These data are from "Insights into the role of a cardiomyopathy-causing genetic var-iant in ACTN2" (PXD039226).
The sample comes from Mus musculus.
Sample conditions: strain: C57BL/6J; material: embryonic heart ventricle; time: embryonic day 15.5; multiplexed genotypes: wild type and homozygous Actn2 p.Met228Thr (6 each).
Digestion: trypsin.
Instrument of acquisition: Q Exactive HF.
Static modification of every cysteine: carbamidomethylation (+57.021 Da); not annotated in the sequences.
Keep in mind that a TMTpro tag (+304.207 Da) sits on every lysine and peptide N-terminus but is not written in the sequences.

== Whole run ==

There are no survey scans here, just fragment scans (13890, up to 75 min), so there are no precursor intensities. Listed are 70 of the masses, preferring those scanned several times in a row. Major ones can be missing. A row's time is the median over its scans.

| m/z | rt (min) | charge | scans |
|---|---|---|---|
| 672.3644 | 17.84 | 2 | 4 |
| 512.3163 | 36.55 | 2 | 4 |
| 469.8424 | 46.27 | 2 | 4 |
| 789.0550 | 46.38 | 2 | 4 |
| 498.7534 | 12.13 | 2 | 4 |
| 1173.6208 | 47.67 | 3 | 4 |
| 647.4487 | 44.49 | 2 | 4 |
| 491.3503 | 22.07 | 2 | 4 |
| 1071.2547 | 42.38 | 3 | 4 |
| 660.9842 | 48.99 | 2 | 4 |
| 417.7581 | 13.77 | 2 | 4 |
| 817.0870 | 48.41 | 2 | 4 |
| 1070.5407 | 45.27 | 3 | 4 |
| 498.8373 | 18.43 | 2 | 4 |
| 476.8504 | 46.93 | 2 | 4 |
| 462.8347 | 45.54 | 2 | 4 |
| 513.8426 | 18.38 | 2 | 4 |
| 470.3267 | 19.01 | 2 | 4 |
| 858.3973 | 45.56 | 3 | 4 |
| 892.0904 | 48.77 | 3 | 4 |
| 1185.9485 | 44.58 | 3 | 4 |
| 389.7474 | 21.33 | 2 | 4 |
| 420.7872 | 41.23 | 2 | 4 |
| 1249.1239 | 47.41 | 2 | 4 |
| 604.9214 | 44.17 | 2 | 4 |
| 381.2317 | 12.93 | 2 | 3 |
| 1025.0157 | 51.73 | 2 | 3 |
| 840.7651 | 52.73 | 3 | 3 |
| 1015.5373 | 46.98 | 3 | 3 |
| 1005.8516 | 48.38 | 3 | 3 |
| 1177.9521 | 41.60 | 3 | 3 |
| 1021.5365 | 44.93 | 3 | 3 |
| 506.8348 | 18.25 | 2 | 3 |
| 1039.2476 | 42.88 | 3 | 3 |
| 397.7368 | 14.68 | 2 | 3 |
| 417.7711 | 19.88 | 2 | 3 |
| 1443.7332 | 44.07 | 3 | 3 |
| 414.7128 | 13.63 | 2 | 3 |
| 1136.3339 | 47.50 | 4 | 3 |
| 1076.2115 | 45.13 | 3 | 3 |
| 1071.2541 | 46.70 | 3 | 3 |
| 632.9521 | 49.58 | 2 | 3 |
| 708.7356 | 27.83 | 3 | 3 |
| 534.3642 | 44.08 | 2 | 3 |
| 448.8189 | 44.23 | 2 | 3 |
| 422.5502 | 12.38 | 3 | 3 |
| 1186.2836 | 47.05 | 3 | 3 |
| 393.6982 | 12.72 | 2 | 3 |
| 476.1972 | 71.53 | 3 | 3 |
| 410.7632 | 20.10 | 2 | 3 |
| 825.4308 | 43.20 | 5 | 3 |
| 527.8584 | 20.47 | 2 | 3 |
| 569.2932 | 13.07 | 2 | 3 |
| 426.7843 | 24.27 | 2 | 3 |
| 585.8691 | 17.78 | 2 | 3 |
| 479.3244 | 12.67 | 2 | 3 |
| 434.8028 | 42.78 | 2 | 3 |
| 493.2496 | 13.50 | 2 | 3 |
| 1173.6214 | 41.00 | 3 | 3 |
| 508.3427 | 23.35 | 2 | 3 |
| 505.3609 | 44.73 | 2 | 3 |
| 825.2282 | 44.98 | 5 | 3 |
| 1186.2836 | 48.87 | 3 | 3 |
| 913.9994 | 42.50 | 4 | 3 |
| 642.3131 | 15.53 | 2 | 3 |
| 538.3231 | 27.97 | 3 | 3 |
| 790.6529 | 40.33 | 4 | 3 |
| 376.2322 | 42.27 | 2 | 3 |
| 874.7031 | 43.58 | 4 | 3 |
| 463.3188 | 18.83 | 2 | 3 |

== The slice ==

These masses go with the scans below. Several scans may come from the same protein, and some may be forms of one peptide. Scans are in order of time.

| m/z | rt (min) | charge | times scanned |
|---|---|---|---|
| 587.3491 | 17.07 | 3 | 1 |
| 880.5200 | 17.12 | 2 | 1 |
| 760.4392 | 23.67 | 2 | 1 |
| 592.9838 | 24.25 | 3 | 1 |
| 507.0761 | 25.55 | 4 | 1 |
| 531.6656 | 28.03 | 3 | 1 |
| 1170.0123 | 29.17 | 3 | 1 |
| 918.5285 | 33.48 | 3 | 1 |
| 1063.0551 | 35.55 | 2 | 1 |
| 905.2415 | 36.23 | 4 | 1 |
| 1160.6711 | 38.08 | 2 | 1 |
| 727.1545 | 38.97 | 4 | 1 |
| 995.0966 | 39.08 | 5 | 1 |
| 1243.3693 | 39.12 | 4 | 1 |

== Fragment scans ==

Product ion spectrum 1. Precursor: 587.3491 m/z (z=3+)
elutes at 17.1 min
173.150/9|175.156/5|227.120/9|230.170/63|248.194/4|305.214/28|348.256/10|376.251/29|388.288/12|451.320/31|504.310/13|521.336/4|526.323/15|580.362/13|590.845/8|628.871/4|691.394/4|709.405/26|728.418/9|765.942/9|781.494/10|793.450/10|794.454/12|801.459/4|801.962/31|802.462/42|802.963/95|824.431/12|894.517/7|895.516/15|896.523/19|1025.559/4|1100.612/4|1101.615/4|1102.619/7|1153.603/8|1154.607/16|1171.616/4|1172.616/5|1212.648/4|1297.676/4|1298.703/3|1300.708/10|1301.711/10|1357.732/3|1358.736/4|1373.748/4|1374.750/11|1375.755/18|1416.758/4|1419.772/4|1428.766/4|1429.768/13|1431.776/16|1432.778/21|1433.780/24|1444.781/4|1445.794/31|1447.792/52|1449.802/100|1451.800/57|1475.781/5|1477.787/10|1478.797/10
Peak annotations: 451.320 = y(1) | 580.362 = y(2) | 709.405 = y(3) | 824.431 = y(4) | 628.871 = y(5)²⁺ | 376.251 = b(1) | 504.310 = b(2) | 526.323 = b(4)²⁺ | 590.845 = b(5)²⁺ | 691.394 = y(3)-H2O | 348.256 = a(1) | 305.214 = whole tag
Top candidate: AQKDEEK
Est. probability: 99%
From: Tropomyosin alpha-1 chain (Tpm1, P58771)

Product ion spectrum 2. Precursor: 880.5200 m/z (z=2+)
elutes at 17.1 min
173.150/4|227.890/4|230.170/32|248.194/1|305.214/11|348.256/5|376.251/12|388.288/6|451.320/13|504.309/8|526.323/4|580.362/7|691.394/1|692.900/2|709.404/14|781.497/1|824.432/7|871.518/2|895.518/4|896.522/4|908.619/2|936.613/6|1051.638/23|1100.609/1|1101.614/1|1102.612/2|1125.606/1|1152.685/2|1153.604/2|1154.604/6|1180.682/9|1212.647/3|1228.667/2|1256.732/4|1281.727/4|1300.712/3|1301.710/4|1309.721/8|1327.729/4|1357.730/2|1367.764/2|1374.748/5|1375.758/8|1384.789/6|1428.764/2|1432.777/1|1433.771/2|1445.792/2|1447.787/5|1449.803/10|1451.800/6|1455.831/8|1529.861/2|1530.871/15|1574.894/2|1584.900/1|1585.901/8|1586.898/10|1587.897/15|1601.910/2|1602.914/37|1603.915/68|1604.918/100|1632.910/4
The same neutral mass as scan 1, in a different charge state and at about the same time. The peaks in common include that scan's b(1), b(2), b(4)²⁺, y(1), y(2), y(3) and y(4).
Peak annotations: 451.320 = y(1) | 580.362 = y(2) | 709.404 = y(3) | 824.432 = y(4) | 1256.732 = y(5) | 1384.789 = y(6) | 692.900 = y(6)²⁺ | 376.251 = b(1) | 504.309 = b(2) | 936.613 = b(3) | 1051.638 = b(4) | 526.323 = b(4)²⁺ | 1180.682 = b(5) | 1309.721 = b(6) | 691.394 = y(3)-H2O | 1367.764 = y(6)-NH3 | 348.256 = a(1) | 908.619 = a(3) | 1152.685 = a(5) | 1281.727 = a(6) | 871.518 = p-H2O²⁺ | 305.214 = whole tag
Top candidate: AQKDEEK
Est. probability: 99%
From: Tropomyosin alpha-1 chain (Tpm1, P58771)

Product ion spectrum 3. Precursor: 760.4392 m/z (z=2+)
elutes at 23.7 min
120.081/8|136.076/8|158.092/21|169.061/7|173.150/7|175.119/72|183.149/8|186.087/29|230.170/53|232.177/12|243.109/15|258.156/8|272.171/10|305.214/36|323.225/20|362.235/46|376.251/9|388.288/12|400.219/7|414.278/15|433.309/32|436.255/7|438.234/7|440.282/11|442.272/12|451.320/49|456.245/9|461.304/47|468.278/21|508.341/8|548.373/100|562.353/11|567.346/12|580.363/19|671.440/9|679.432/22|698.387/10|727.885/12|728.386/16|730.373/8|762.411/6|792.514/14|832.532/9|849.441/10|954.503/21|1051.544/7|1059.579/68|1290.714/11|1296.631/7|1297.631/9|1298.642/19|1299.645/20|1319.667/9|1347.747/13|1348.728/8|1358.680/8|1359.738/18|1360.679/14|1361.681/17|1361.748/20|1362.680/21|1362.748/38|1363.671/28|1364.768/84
Peak annotations: 175.119 = y(1) | 762.411 = y(7) | 849.441 = y(8) | 1059.579 = y(10) | 362.235 = b(1) | 461.304 = b(2) | 671.440 = b(4) | 158.092 = y(1)-NH3 | 433.309 = a(2) | 456.245 = internal PISSA | 305.214 = whole tag
Top candidate: GVPISSALTQSR
Est. probability: 90%
From: Nascent polypeptide-associated complex subunit alpha, muscle-specific form (Naca, P70670)

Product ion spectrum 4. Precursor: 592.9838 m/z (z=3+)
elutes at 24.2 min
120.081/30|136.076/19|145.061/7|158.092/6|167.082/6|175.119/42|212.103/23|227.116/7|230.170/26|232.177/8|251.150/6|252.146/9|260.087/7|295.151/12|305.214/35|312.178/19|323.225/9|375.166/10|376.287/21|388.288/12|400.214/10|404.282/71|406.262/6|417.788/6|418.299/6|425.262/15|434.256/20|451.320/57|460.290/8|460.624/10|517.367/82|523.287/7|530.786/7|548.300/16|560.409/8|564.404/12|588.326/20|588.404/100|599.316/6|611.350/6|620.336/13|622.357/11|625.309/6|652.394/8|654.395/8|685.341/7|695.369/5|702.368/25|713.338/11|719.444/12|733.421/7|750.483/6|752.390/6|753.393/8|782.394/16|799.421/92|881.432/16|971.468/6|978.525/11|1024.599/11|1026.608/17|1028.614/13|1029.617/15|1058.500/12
Peak annotations: 175.119 = y(1) | 312.178 = y(2) | 425.262 = y(3) | 588.326 = y(4) | 702.368 = y(5) | 799.421 = y(6) | 400.214 = y(6)²⁺ | 971.468 = y(8) | 1058.500 = y(9) | 404.282 = b(1) | 517.367 = b(2) | 588.404 = b(3) | 719.444 = b(4) | 978.525 = b(7) | 158.092 = y(1)-NH3 | 295.151 = y(2)-NH3 | 685.341 = y(5)-NH3 | 782.394 = y(6)-NH3 | 376.287 = a(1) | 560.409 = a(3) | 145.061 = internal SG | 212.103 = internal PN | 251.150 = internal LH | 260.087 = internal SGD | 375.166 = internal PNY | 625.309 = internal PNYLH | 136.076 = immonium Y | 305.214 = whole tag
Top candidate: VLAMSGDPNYLHR
Est. probability: 99%
From: Serine/threonine-protein phosphatase 2A 65 kDa regulatory subunit A alpha isoform (Ppp2r1a, Q76MZ3)

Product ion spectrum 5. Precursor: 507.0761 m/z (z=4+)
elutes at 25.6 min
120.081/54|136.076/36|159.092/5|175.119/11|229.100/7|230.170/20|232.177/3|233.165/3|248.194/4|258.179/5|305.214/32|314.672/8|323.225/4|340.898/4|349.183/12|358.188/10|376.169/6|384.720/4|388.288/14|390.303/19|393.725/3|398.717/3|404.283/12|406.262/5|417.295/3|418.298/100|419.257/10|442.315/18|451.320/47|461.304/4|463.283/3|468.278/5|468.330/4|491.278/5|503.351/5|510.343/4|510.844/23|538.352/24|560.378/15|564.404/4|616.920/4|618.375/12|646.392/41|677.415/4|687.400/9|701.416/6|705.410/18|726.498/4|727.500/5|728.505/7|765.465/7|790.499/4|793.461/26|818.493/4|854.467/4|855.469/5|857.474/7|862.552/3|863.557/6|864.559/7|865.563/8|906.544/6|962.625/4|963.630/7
Peak annotations: 451.320 = y(1) | 442.315 = y(2)²⁺ | 510.844 = y(3)²⁺ | 340.898 = y(3)³⁺ | 560.378 = y(4)²⁺ | 616.920 = y(5)²⁺ | 418.298 = b(1) | 646.392 = b(3) | 793.461 = b(4) | 906.544 = b(5) | 390.303 = a(1) | 765.465 = a(4) | 229.100 = internal PM | 376.169 = internal PMF | 120.081 = immonium F | 305.214 = whole tag
Top candidate: IPMFIVHKK
Est. probability: 99%
From: Prolyl endopeptidase (Prep, Q9QUR6)

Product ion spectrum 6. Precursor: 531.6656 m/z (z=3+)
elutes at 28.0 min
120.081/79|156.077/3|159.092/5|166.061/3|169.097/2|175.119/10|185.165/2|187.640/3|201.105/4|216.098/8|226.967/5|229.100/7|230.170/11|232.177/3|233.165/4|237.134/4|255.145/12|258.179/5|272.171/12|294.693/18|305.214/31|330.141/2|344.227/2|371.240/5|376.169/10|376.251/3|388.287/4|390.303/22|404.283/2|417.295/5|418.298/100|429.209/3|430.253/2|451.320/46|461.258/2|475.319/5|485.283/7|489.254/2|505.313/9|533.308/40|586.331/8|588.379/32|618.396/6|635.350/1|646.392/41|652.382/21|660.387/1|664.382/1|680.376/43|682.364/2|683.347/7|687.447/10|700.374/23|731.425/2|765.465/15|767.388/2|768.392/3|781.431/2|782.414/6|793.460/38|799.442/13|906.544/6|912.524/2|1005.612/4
Against scan 5, this peptide measures about 432.30 Da lighter. The peaks in common include that scan's b(1), b(3), b(4), b(5) and y(1). Moved by the same mass, divided by the ion's charge: that scan's y(3)²⁺ to 294.693 (y(2)²⁺ here), y(4)²⁺ to 344.227 (y(3)²⁺ here).
Peak annotations: 451.320 = y(1) | 588.379 = y(2) | 294.693 = y(2)²⁺ | 687.447 = y(3) | 344.227 = y(3)²⁺ | 418.298 = b(1) | 646.392 = b(3) | 793.460 = b(4) | 906.544 = b(5) | 1005.612 = b(6) | 390.303 = a(1) | 618.396 = a(3) | 765.465 = a(4) | 201.105 = internal PM-CO | 229.100 = internal PM | 237.134 = internal VH | 376.169 = internal PMF | 489.254 = internal PMFI | 120.081 = immonium F | 305.214 = whole tag
Top candidate: IPMFIVHK
Est. probability: 99%
From: Prolyl endopeptidase (Prep, Q9QUR6)

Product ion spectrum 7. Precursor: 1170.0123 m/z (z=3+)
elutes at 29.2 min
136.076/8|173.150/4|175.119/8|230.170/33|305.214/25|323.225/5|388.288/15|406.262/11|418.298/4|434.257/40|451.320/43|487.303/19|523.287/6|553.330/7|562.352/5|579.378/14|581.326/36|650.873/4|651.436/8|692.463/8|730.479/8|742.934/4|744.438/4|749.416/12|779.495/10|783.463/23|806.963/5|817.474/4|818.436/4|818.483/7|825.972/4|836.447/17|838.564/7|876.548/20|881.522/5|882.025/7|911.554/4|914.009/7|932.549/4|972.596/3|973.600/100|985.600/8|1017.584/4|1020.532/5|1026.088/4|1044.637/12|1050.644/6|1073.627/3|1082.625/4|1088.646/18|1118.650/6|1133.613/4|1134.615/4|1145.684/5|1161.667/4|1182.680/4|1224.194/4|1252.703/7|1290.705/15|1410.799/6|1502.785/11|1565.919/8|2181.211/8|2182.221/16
Peak annotations: 451.320 = y(1) | 579.378 = y(2) | 692.463 = y(3) | 779.495 = y(4) | 876.548 = y(5) | 973.600 = y(6) | 487.303 = y(6)²⁺ | 1044.637 = y(7) | 1145.684 = y(8) | 434.257 = b(1) | 581.326 = b(2) | 749.416 = b(4) | 836.447 = b(5) | 1020.532 = b(7) | 1133.613 = b(8) | 1565.919 = b(9) | 783.463 = b(9)²⁺ | 881.522 = b(11)²⁺ | 1026.088 = b(14)²⁺ | 1082.625 = b(15)²⁺ | 562.352 = y(2)-NH3 | 818.436 = b(5)-H2O | 1073.627 = b(15)-H2O²⁺ | 1224.194 = b(18)-NH3²⁺ | 406.262 = a(1) | 553.330 = a(2) | 523.287 = internal PPSLQ | 730.479 = internal PSIK | 305.214 = whole tag | 882.025 = b(11)²⁺ isotope | 1134.615 = b(8) isotope
Top candidate: EFPASPSIKPVTTSLAQTAPPSLQK
Est. probability: 99%
From: Nascent polypeptide-associated complex subunit alpha, muscle-specific form (Naca, P70670)

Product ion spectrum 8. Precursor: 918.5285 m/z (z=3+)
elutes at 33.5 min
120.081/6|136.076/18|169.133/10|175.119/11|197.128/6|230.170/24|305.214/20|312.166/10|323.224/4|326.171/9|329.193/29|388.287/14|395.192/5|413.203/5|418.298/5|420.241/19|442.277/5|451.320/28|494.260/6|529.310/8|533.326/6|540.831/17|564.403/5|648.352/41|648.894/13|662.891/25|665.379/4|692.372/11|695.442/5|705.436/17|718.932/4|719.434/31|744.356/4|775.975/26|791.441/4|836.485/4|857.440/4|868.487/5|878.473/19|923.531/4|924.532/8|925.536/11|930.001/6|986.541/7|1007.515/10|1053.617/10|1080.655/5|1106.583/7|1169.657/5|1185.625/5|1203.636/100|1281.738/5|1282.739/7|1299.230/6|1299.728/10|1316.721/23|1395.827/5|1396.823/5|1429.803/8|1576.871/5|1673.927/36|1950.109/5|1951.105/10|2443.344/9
Peak annotations: 175.119 = y(1) | 329.193 = y(3) | 442.277 = y(4) | 529.310 = y(5) | 692.372 = y(6) | 791.441 = y(7) | 878.473 = y(8) | 1007.515 = y(9) | 1106.583 = y(10) | 1203.636 = y(11) | 1316.721 = y(12) | 1429.803 = y(13) | 1576.871 = y(14) | 1673.927 = y(15) | 1053.617 = y(16)²⁺ | 420.241 = b(1) | 533.326 = b(2) | 648.352 = b(3) | 1080.655 = b(4) | 540.831 = b(4)²⁺ | 662.891 = b(6)²⁺ | 719.434 = b(7)²⁺ | 775.975 = b(8)²⁺ | 312.166 = y(3)-NH3 | 1185.625 = y(11)-H2O | 169.133 = internal PV-CO | 197.128 = internal PV | 326.171 = internal PVE | 413.203 = internal PVES | 120.081 = immonium F | 136.076 = immonium Y | 305.214 = whole tag
Top candidate: DLDKPFLLPVESVYSIPGR
Est. probability: 99%
From: Elongation factor Tu, mitochondrial (Tufm, Q8BFR5)

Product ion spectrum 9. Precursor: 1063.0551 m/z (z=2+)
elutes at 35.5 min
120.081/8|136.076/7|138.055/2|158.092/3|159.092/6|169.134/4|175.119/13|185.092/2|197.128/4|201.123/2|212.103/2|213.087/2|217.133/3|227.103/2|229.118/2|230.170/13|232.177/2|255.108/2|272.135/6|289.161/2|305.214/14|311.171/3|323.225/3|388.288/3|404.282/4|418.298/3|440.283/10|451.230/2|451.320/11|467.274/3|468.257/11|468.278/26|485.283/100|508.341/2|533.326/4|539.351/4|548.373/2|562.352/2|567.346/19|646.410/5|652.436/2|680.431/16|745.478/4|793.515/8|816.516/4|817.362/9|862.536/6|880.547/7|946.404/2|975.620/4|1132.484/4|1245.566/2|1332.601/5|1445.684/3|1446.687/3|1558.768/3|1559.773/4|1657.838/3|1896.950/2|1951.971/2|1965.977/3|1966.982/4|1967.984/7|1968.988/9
Peak annotations: 175.119 = y(1) | 289.161 = y(2) | 485.283 = y(4) | 817.362 = y(7) | 946.404 = y(8) | 1132.484 = y(9) | 1245.566 = y(10) | 1332.601 = y(11) | 1445.684 = y(12) | 1558.768 = y(13) | 1657.838 = y(14) | 468.278 = b(1) | 567.346 = b(2) | 680.431 = b(3) | 793.515 = b(4) | 880.547 = b(5) | 158.092 = y(1)-NH3 | 272.135 = y(2)-NH3 | 467.274 = y(4)-H2O | 468.257 = y(4)-NH3 | 862.536 = b(5)-H2O | 975.620 = b(6)-H2O | 440.283 = a(1) | 539.351 = a(2) | 652.436 = a(3) | 169.134 = internal PV-CO | 185.092 = internal DP-CO | 197.128 = internal PV | 201.123 = internal LS | 213.087 = internal DP | 311.171 = internal PVN | 136.076 = immonium Y | 159.092 = immonium W | 305.214 = whole tag | 1446.687 = y(12) isotope | 1559.773 = y(13) isotope
Top candidate: YVLLSIWEGCDPVNR
Est. probability: 99%
From: Prolyl endopeptidase (Prep, Q9QUR6)

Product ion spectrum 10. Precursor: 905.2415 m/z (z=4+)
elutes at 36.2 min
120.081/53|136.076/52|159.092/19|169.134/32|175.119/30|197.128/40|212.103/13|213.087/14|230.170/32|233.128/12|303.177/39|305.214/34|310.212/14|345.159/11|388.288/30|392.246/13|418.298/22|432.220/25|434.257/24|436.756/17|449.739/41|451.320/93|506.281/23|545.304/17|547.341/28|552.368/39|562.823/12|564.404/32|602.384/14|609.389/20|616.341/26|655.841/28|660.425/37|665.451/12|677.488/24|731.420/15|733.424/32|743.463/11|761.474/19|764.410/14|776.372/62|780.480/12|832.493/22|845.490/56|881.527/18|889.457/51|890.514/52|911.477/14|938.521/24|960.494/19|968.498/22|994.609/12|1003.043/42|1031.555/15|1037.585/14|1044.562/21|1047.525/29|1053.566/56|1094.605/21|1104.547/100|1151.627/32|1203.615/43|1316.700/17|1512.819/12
Peak annotations: 175.119 = y(1) | 303.177 = y(2) | 432.220 = y(3) | 545.304 = y(4) | 616.341 = y(5) | 776.372 = y(6) | 889.457 = y(7) | 960.494 = y(8) | 1047.525 = y(9) | 1104.547 = y(10) | 1203.615 = y(11) | 1316.700 = y(12) | 1512.819 = y(14) | 434.257 = b(1) | 547.341 = b(2) | 660.425 = b(3) | 761.474 = b(4) | 890.514 = b(5) | 1037.585 = b(6) | 1094.605 = b(7) | 845.490 = b(9)²⁺ | 938.521 = b(11)²⁺ | 1003.043 = b(12)²⁺ | 1053.566 = b(13)²⁺ | 1151.627 = b(15)²⁺ | 743.463 = b(4)-H2O | 1044.562 = b(13)-H2O²⁺ | 169.134 = internal PV-CO | 197.128 = internal PV | 310.212 = internal PVI | 345.159 = internal ALC | 120.081 = immonium F | 136.076 = immonium Y | 305.214 = whole tag
Top candidate: ELLTEFGYKGEETPVIVGSALCALEQR
Est. probability: 99%
From: Elongation factor Tu, mitochondrial (Tufm, Q8BFR5)

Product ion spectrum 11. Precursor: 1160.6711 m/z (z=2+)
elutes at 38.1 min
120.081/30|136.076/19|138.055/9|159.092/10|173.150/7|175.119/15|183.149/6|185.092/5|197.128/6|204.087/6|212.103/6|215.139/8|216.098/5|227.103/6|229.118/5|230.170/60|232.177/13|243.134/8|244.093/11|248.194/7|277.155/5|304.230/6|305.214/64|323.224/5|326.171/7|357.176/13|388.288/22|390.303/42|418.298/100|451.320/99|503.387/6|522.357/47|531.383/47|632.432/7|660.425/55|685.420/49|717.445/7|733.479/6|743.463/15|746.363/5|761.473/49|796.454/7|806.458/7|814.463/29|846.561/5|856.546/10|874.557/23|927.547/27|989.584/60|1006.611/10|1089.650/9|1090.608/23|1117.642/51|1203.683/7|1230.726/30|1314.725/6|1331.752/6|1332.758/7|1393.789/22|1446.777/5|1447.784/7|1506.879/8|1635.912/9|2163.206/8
Peak annotations: 451.320 = y(1) | 522.357 = y(2) | 685.420 = y(3) | 814.463 = y(4) | 927.547 = y(5) | 1090.608 = y(6) | 1203.683 = y(7) | 1331.752 = y(8) | 1446.777 = y(9) | 418.298 = b(1) | 531.383 = b(2) | 660.425 = b(3) | 761.473 = b(4) | 874.557 = b(5) | 989.584 = b(6) | 1117.642 = b(7) | 1230.726 = b(8) | 1393.789 = b(9) | 1506.879 = b(10) | 1635.912 = b(11) | 796.454 = y(4)-H2O | 1314.725 = y(8)-NH3 | 743.463 = b(4)-H2O | 856.546 = b(5)-H2O | 390.303 = a(1) | 503.387 = a(2) | 632.432 = a(3) | 733.479 = a(4) | 846.561 = a(5) | 1089.650 = a(7) | 197.128 = internal TI-H2O | 215.139 = internal TI | 216.098 = internal DQ-CO | 229.118 = internal ID | 243.134 = internal LE | 244.093 = internal DQ | 277.155 = internal LY | 357.176 = internal IDQ | 136.076 = immonium Y | 305.214 = whole tag | 1332.758 = y(8) isotope | 1447.784 = y(9) isotope
Top candidate: LLETIDQLYLEYAK
Est. probability: 99%
From: Alpha-actinin-1 (Actn1, Q7TPR4)

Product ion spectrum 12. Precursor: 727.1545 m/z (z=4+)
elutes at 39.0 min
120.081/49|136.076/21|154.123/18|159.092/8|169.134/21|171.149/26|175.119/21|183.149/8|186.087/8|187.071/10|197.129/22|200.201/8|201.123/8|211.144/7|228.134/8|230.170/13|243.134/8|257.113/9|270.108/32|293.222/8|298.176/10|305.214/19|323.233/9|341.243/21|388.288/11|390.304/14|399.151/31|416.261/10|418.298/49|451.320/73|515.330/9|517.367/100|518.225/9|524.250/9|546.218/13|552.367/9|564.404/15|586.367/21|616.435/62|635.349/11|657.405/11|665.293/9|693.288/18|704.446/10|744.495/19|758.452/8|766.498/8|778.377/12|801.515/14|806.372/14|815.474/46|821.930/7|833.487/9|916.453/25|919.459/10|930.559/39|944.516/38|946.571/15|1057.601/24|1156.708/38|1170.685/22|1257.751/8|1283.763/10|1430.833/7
Peak annotations: 175.119 = y(1) | 416.261 = y(3) | 515.330 = y(4) | 586.367 = y(5) | 657.405 = y(6) | 758.452 = y(7) | 815.474 = y(8) | 944.516 = y(9) | 1057.601 = y(10) | 1170.685 = y(11) | 1283.763 = y(12) | 1430.833 = y(13) | 418.298 = b(1) | 517.367 = b(2) | 616.435 = b(3) | 744.495 = b(4) | 801.515 = b(5) | 930.559 = b(6) | 390.304 = a(1) | 186.087 = internal QG | 187.071 = internal GE | 228.134 = internal VQ | 243.134 = internal LE | 270.108 = internal PGD | 399.151 = internal EPGD | 546.218 = internal PGDEF | 693.288 = internal PGDEFF | 120.081 = immonium F | 305.214 = whole tag
Top candidate: IVVQGEPGDEFFIILEGTAAVLQR
Est. probability: 99%
From: cAMP-dependent protein kinase type I-alpha regulatory subunit (Prkar1a, Q9DBC7)

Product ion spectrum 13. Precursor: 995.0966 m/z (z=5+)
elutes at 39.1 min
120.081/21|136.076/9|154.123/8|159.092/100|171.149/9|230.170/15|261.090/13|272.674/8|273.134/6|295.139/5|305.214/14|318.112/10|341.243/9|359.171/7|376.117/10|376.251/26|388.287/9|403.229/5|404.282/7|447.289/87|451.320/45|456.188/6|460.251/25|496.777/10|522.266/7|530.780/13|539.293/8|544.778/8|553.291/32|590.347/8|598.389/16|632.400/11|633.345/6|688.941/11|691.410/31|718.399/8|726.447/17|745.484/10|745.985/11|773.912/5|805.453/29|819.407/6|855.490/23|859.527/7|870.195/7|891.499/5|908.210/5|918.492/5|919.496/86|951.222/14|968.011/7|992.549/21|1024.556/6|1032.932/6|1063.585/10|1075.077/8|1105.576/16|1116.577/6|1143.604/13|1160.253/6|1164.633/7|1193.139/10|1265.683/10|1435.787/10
Peak annotations: 451.320 = y(1) | 598.389 = y(2) | 726.447 = y(3) | 855.490 = y(4) | 992.549 = y(5) | 496.777 = y(5)²⁺ | 1063.585 = y(6) | 1164.633 = y(7) | 1265.683 = y(8) | 633.345 = y(8)²⁺ | 1435.787 = y(10) | 718.399 = y(10)²⁺ | 968.011 = y(14)²⁺ | 1024.556 = y(15)²⁺ | 1075.077 = y(16)²⁺ | 1143.604 = y(17)²⁺ | 1193.139 = y(18)²⁺ | 376.251 = b(1) | 447.289 = b(2) | 691.410 = b(4) | 805.453 = b(5) | 919.496 = b(6) | 1105.576 = b(7) | 773.912 = y(11)-NH3²⁺ | 891.499 = a(6) | 261.090 = internal ME | 318.112 = internal MEG | 359.171 = internal PFN | 376.117 = internal MED | 120.081 = immonium F | 159.092 = immonium W | 305.214 = whole tag
Top candidate: AAPFNNWMEGAMEDLQDTFIVHTIEEIQGLTTAHEQFK as its M+1 isotope
Est. probability: 95%
From: Alpha-actinin-1 (Actn1, Q7TPR4)

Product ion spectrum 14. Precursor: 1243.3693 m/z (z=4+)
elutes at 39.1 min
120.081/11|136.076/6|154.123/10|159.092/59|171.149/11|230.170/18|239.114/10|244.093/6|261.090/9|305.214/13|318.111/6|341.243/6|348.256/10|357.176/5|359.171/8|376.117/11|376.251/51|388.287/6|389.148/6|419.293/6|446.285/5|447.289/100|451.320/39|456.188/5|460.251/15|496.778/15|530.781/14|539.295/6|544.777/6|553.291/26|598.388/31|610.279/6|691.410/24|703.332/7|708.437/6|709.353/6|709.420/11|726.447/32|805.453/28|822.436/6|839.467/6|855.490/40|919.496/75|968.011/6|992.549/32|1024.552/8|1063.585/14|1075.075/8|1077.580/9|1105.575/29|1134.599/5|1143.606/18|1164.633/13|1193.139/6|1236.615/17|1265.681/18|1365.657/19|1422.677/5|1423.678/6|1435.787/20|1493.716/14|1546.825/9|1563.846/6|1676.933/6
Peak annotations: 451.320 = y(1) | 598.388 = y(2) | 726.447 = y(3) | 855.490 = y(4) | 992.549 = y(5) | 496.778 = y(5)²⁺ | 1063.585 = y(6) | 1164.633 = y(7) | 1265.681 = y(8) | 1435.787 = y(10) | 1563.846 = y(11) | 1676.933 = y(12) | 968.011 = y(14)²⁺ | 1024.552 = y(15)²⁺ | 1075.075 = y(16)²⁺ | 1143.606 = y(17)²⁺ | 1193.139 = y(18)²⁺ | 376.251 = b(1) | 447.289 = b(2) | 691.410 = b(4) | 805.453 = b(5) | 919.496 = b(6) | 1105.575 = b(7) | 1236.615 = b(8) | 1365.657 = b(9) | 1422.677 = b(10) | 1493.716 = b(11) | 708.437 = y(3)-H2O | 709.420 = y(3)-NH3 | 1546.825 = y(11)-NH3 | 1134.599 = y(17)-H2O²⁺ | 348.256 = a(1) | 419.293 = a(2) | 1077.580 = a(7) | 239.114 = internal HT | 244.093 = internal QD | 261.090 = internal ME | 318.111 = internal MEG | 357.176 = internal DLQ | 359.171 = internal PFN | 376.117 = internal MED | 389.148 = internal MEGA | 120.081 = immonium F | 159.092 = immonium W | 305.214 = whole tag | 1423.678 = b(10) isotope
Top candidate: AAPFNNWMEGAMEDLQDTFIVHTIEEIQGLTTAHEQFK
Est. probability: 99%
From: Alpha-actinin-1 (Actn1, Q7TPR4)

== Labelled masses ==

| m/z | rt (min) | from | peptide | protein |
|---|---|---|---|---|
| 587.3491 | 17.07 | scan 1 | AQKDEEK | Tpm1 |
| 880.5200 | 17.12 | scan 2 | AQKDEEK | Tpm1 |
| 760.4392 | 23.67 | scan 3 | GVPISSALTQSR | Naca |
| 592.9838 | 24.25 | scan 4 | VLAMSGDPNYLHR | Ppp2r1a |
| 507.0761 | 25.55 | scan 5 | IPMFIVHKK | Prep |
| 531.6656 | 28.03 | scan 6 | IPMFIVHK | Prep |
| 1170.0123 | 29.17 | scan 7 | EFPASPSIKPVTTSLAQTAPPSLQK | Naca |
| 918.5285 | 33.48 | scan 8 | DLDKPFLLPVESVYSIPGR | Tufm |
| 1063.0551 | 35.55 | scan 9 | YVLLSIWEGCDPVNR | Prep |
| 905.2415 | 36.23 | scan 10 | ELLTEFGYKGEETPVIVGSALCALEQR | Tufm |
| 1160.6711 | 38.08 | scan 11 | LLETIDQLYLEYAK | Actn1 |
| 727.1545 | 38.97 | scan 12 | IVVQGEPGDEFFIILEGTAAVLQR | Prkar1a |
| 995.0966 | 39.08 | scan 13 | AAPFNNWMEGAMEDLQDTFIVHTIEEIQGLTTAHEQFK as its M+1 isotope | Actn1 |
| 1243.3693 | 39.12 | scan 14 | AAPFNNWMEGAMEDLQDTFIVHTIEEIQGLTTAHEQFK | Actn1 |

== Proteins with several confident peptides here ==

- Scans 3 and 7: 2 peptides of Nascent polypeptide-associated complex subunit alpha, muscle-specific form (Naca, P70670). These scans cover residues 236-247 and 1600-1624 of its 2187 residues.
- Scans 5, 6 and 9: 3 peptides of Prolyl endopeptidase (Prep, Q9QUR6). These scans cover residues 246-260 and 450-458 of its 710 residues.
- Scans 8 and 10: 2 peptides of Elongation factor Tu, mitochondrial (Tufm, Q8BFR5). These scans cover residues 201-227 and 253-271 of its 452 residues.
- Scans 11, 13 and 14: 2 peptides of Alpha-actinin-1 (Actn1, Q7TPR4). These scans cover residues 503-516 and 518-555 of its 892 residues.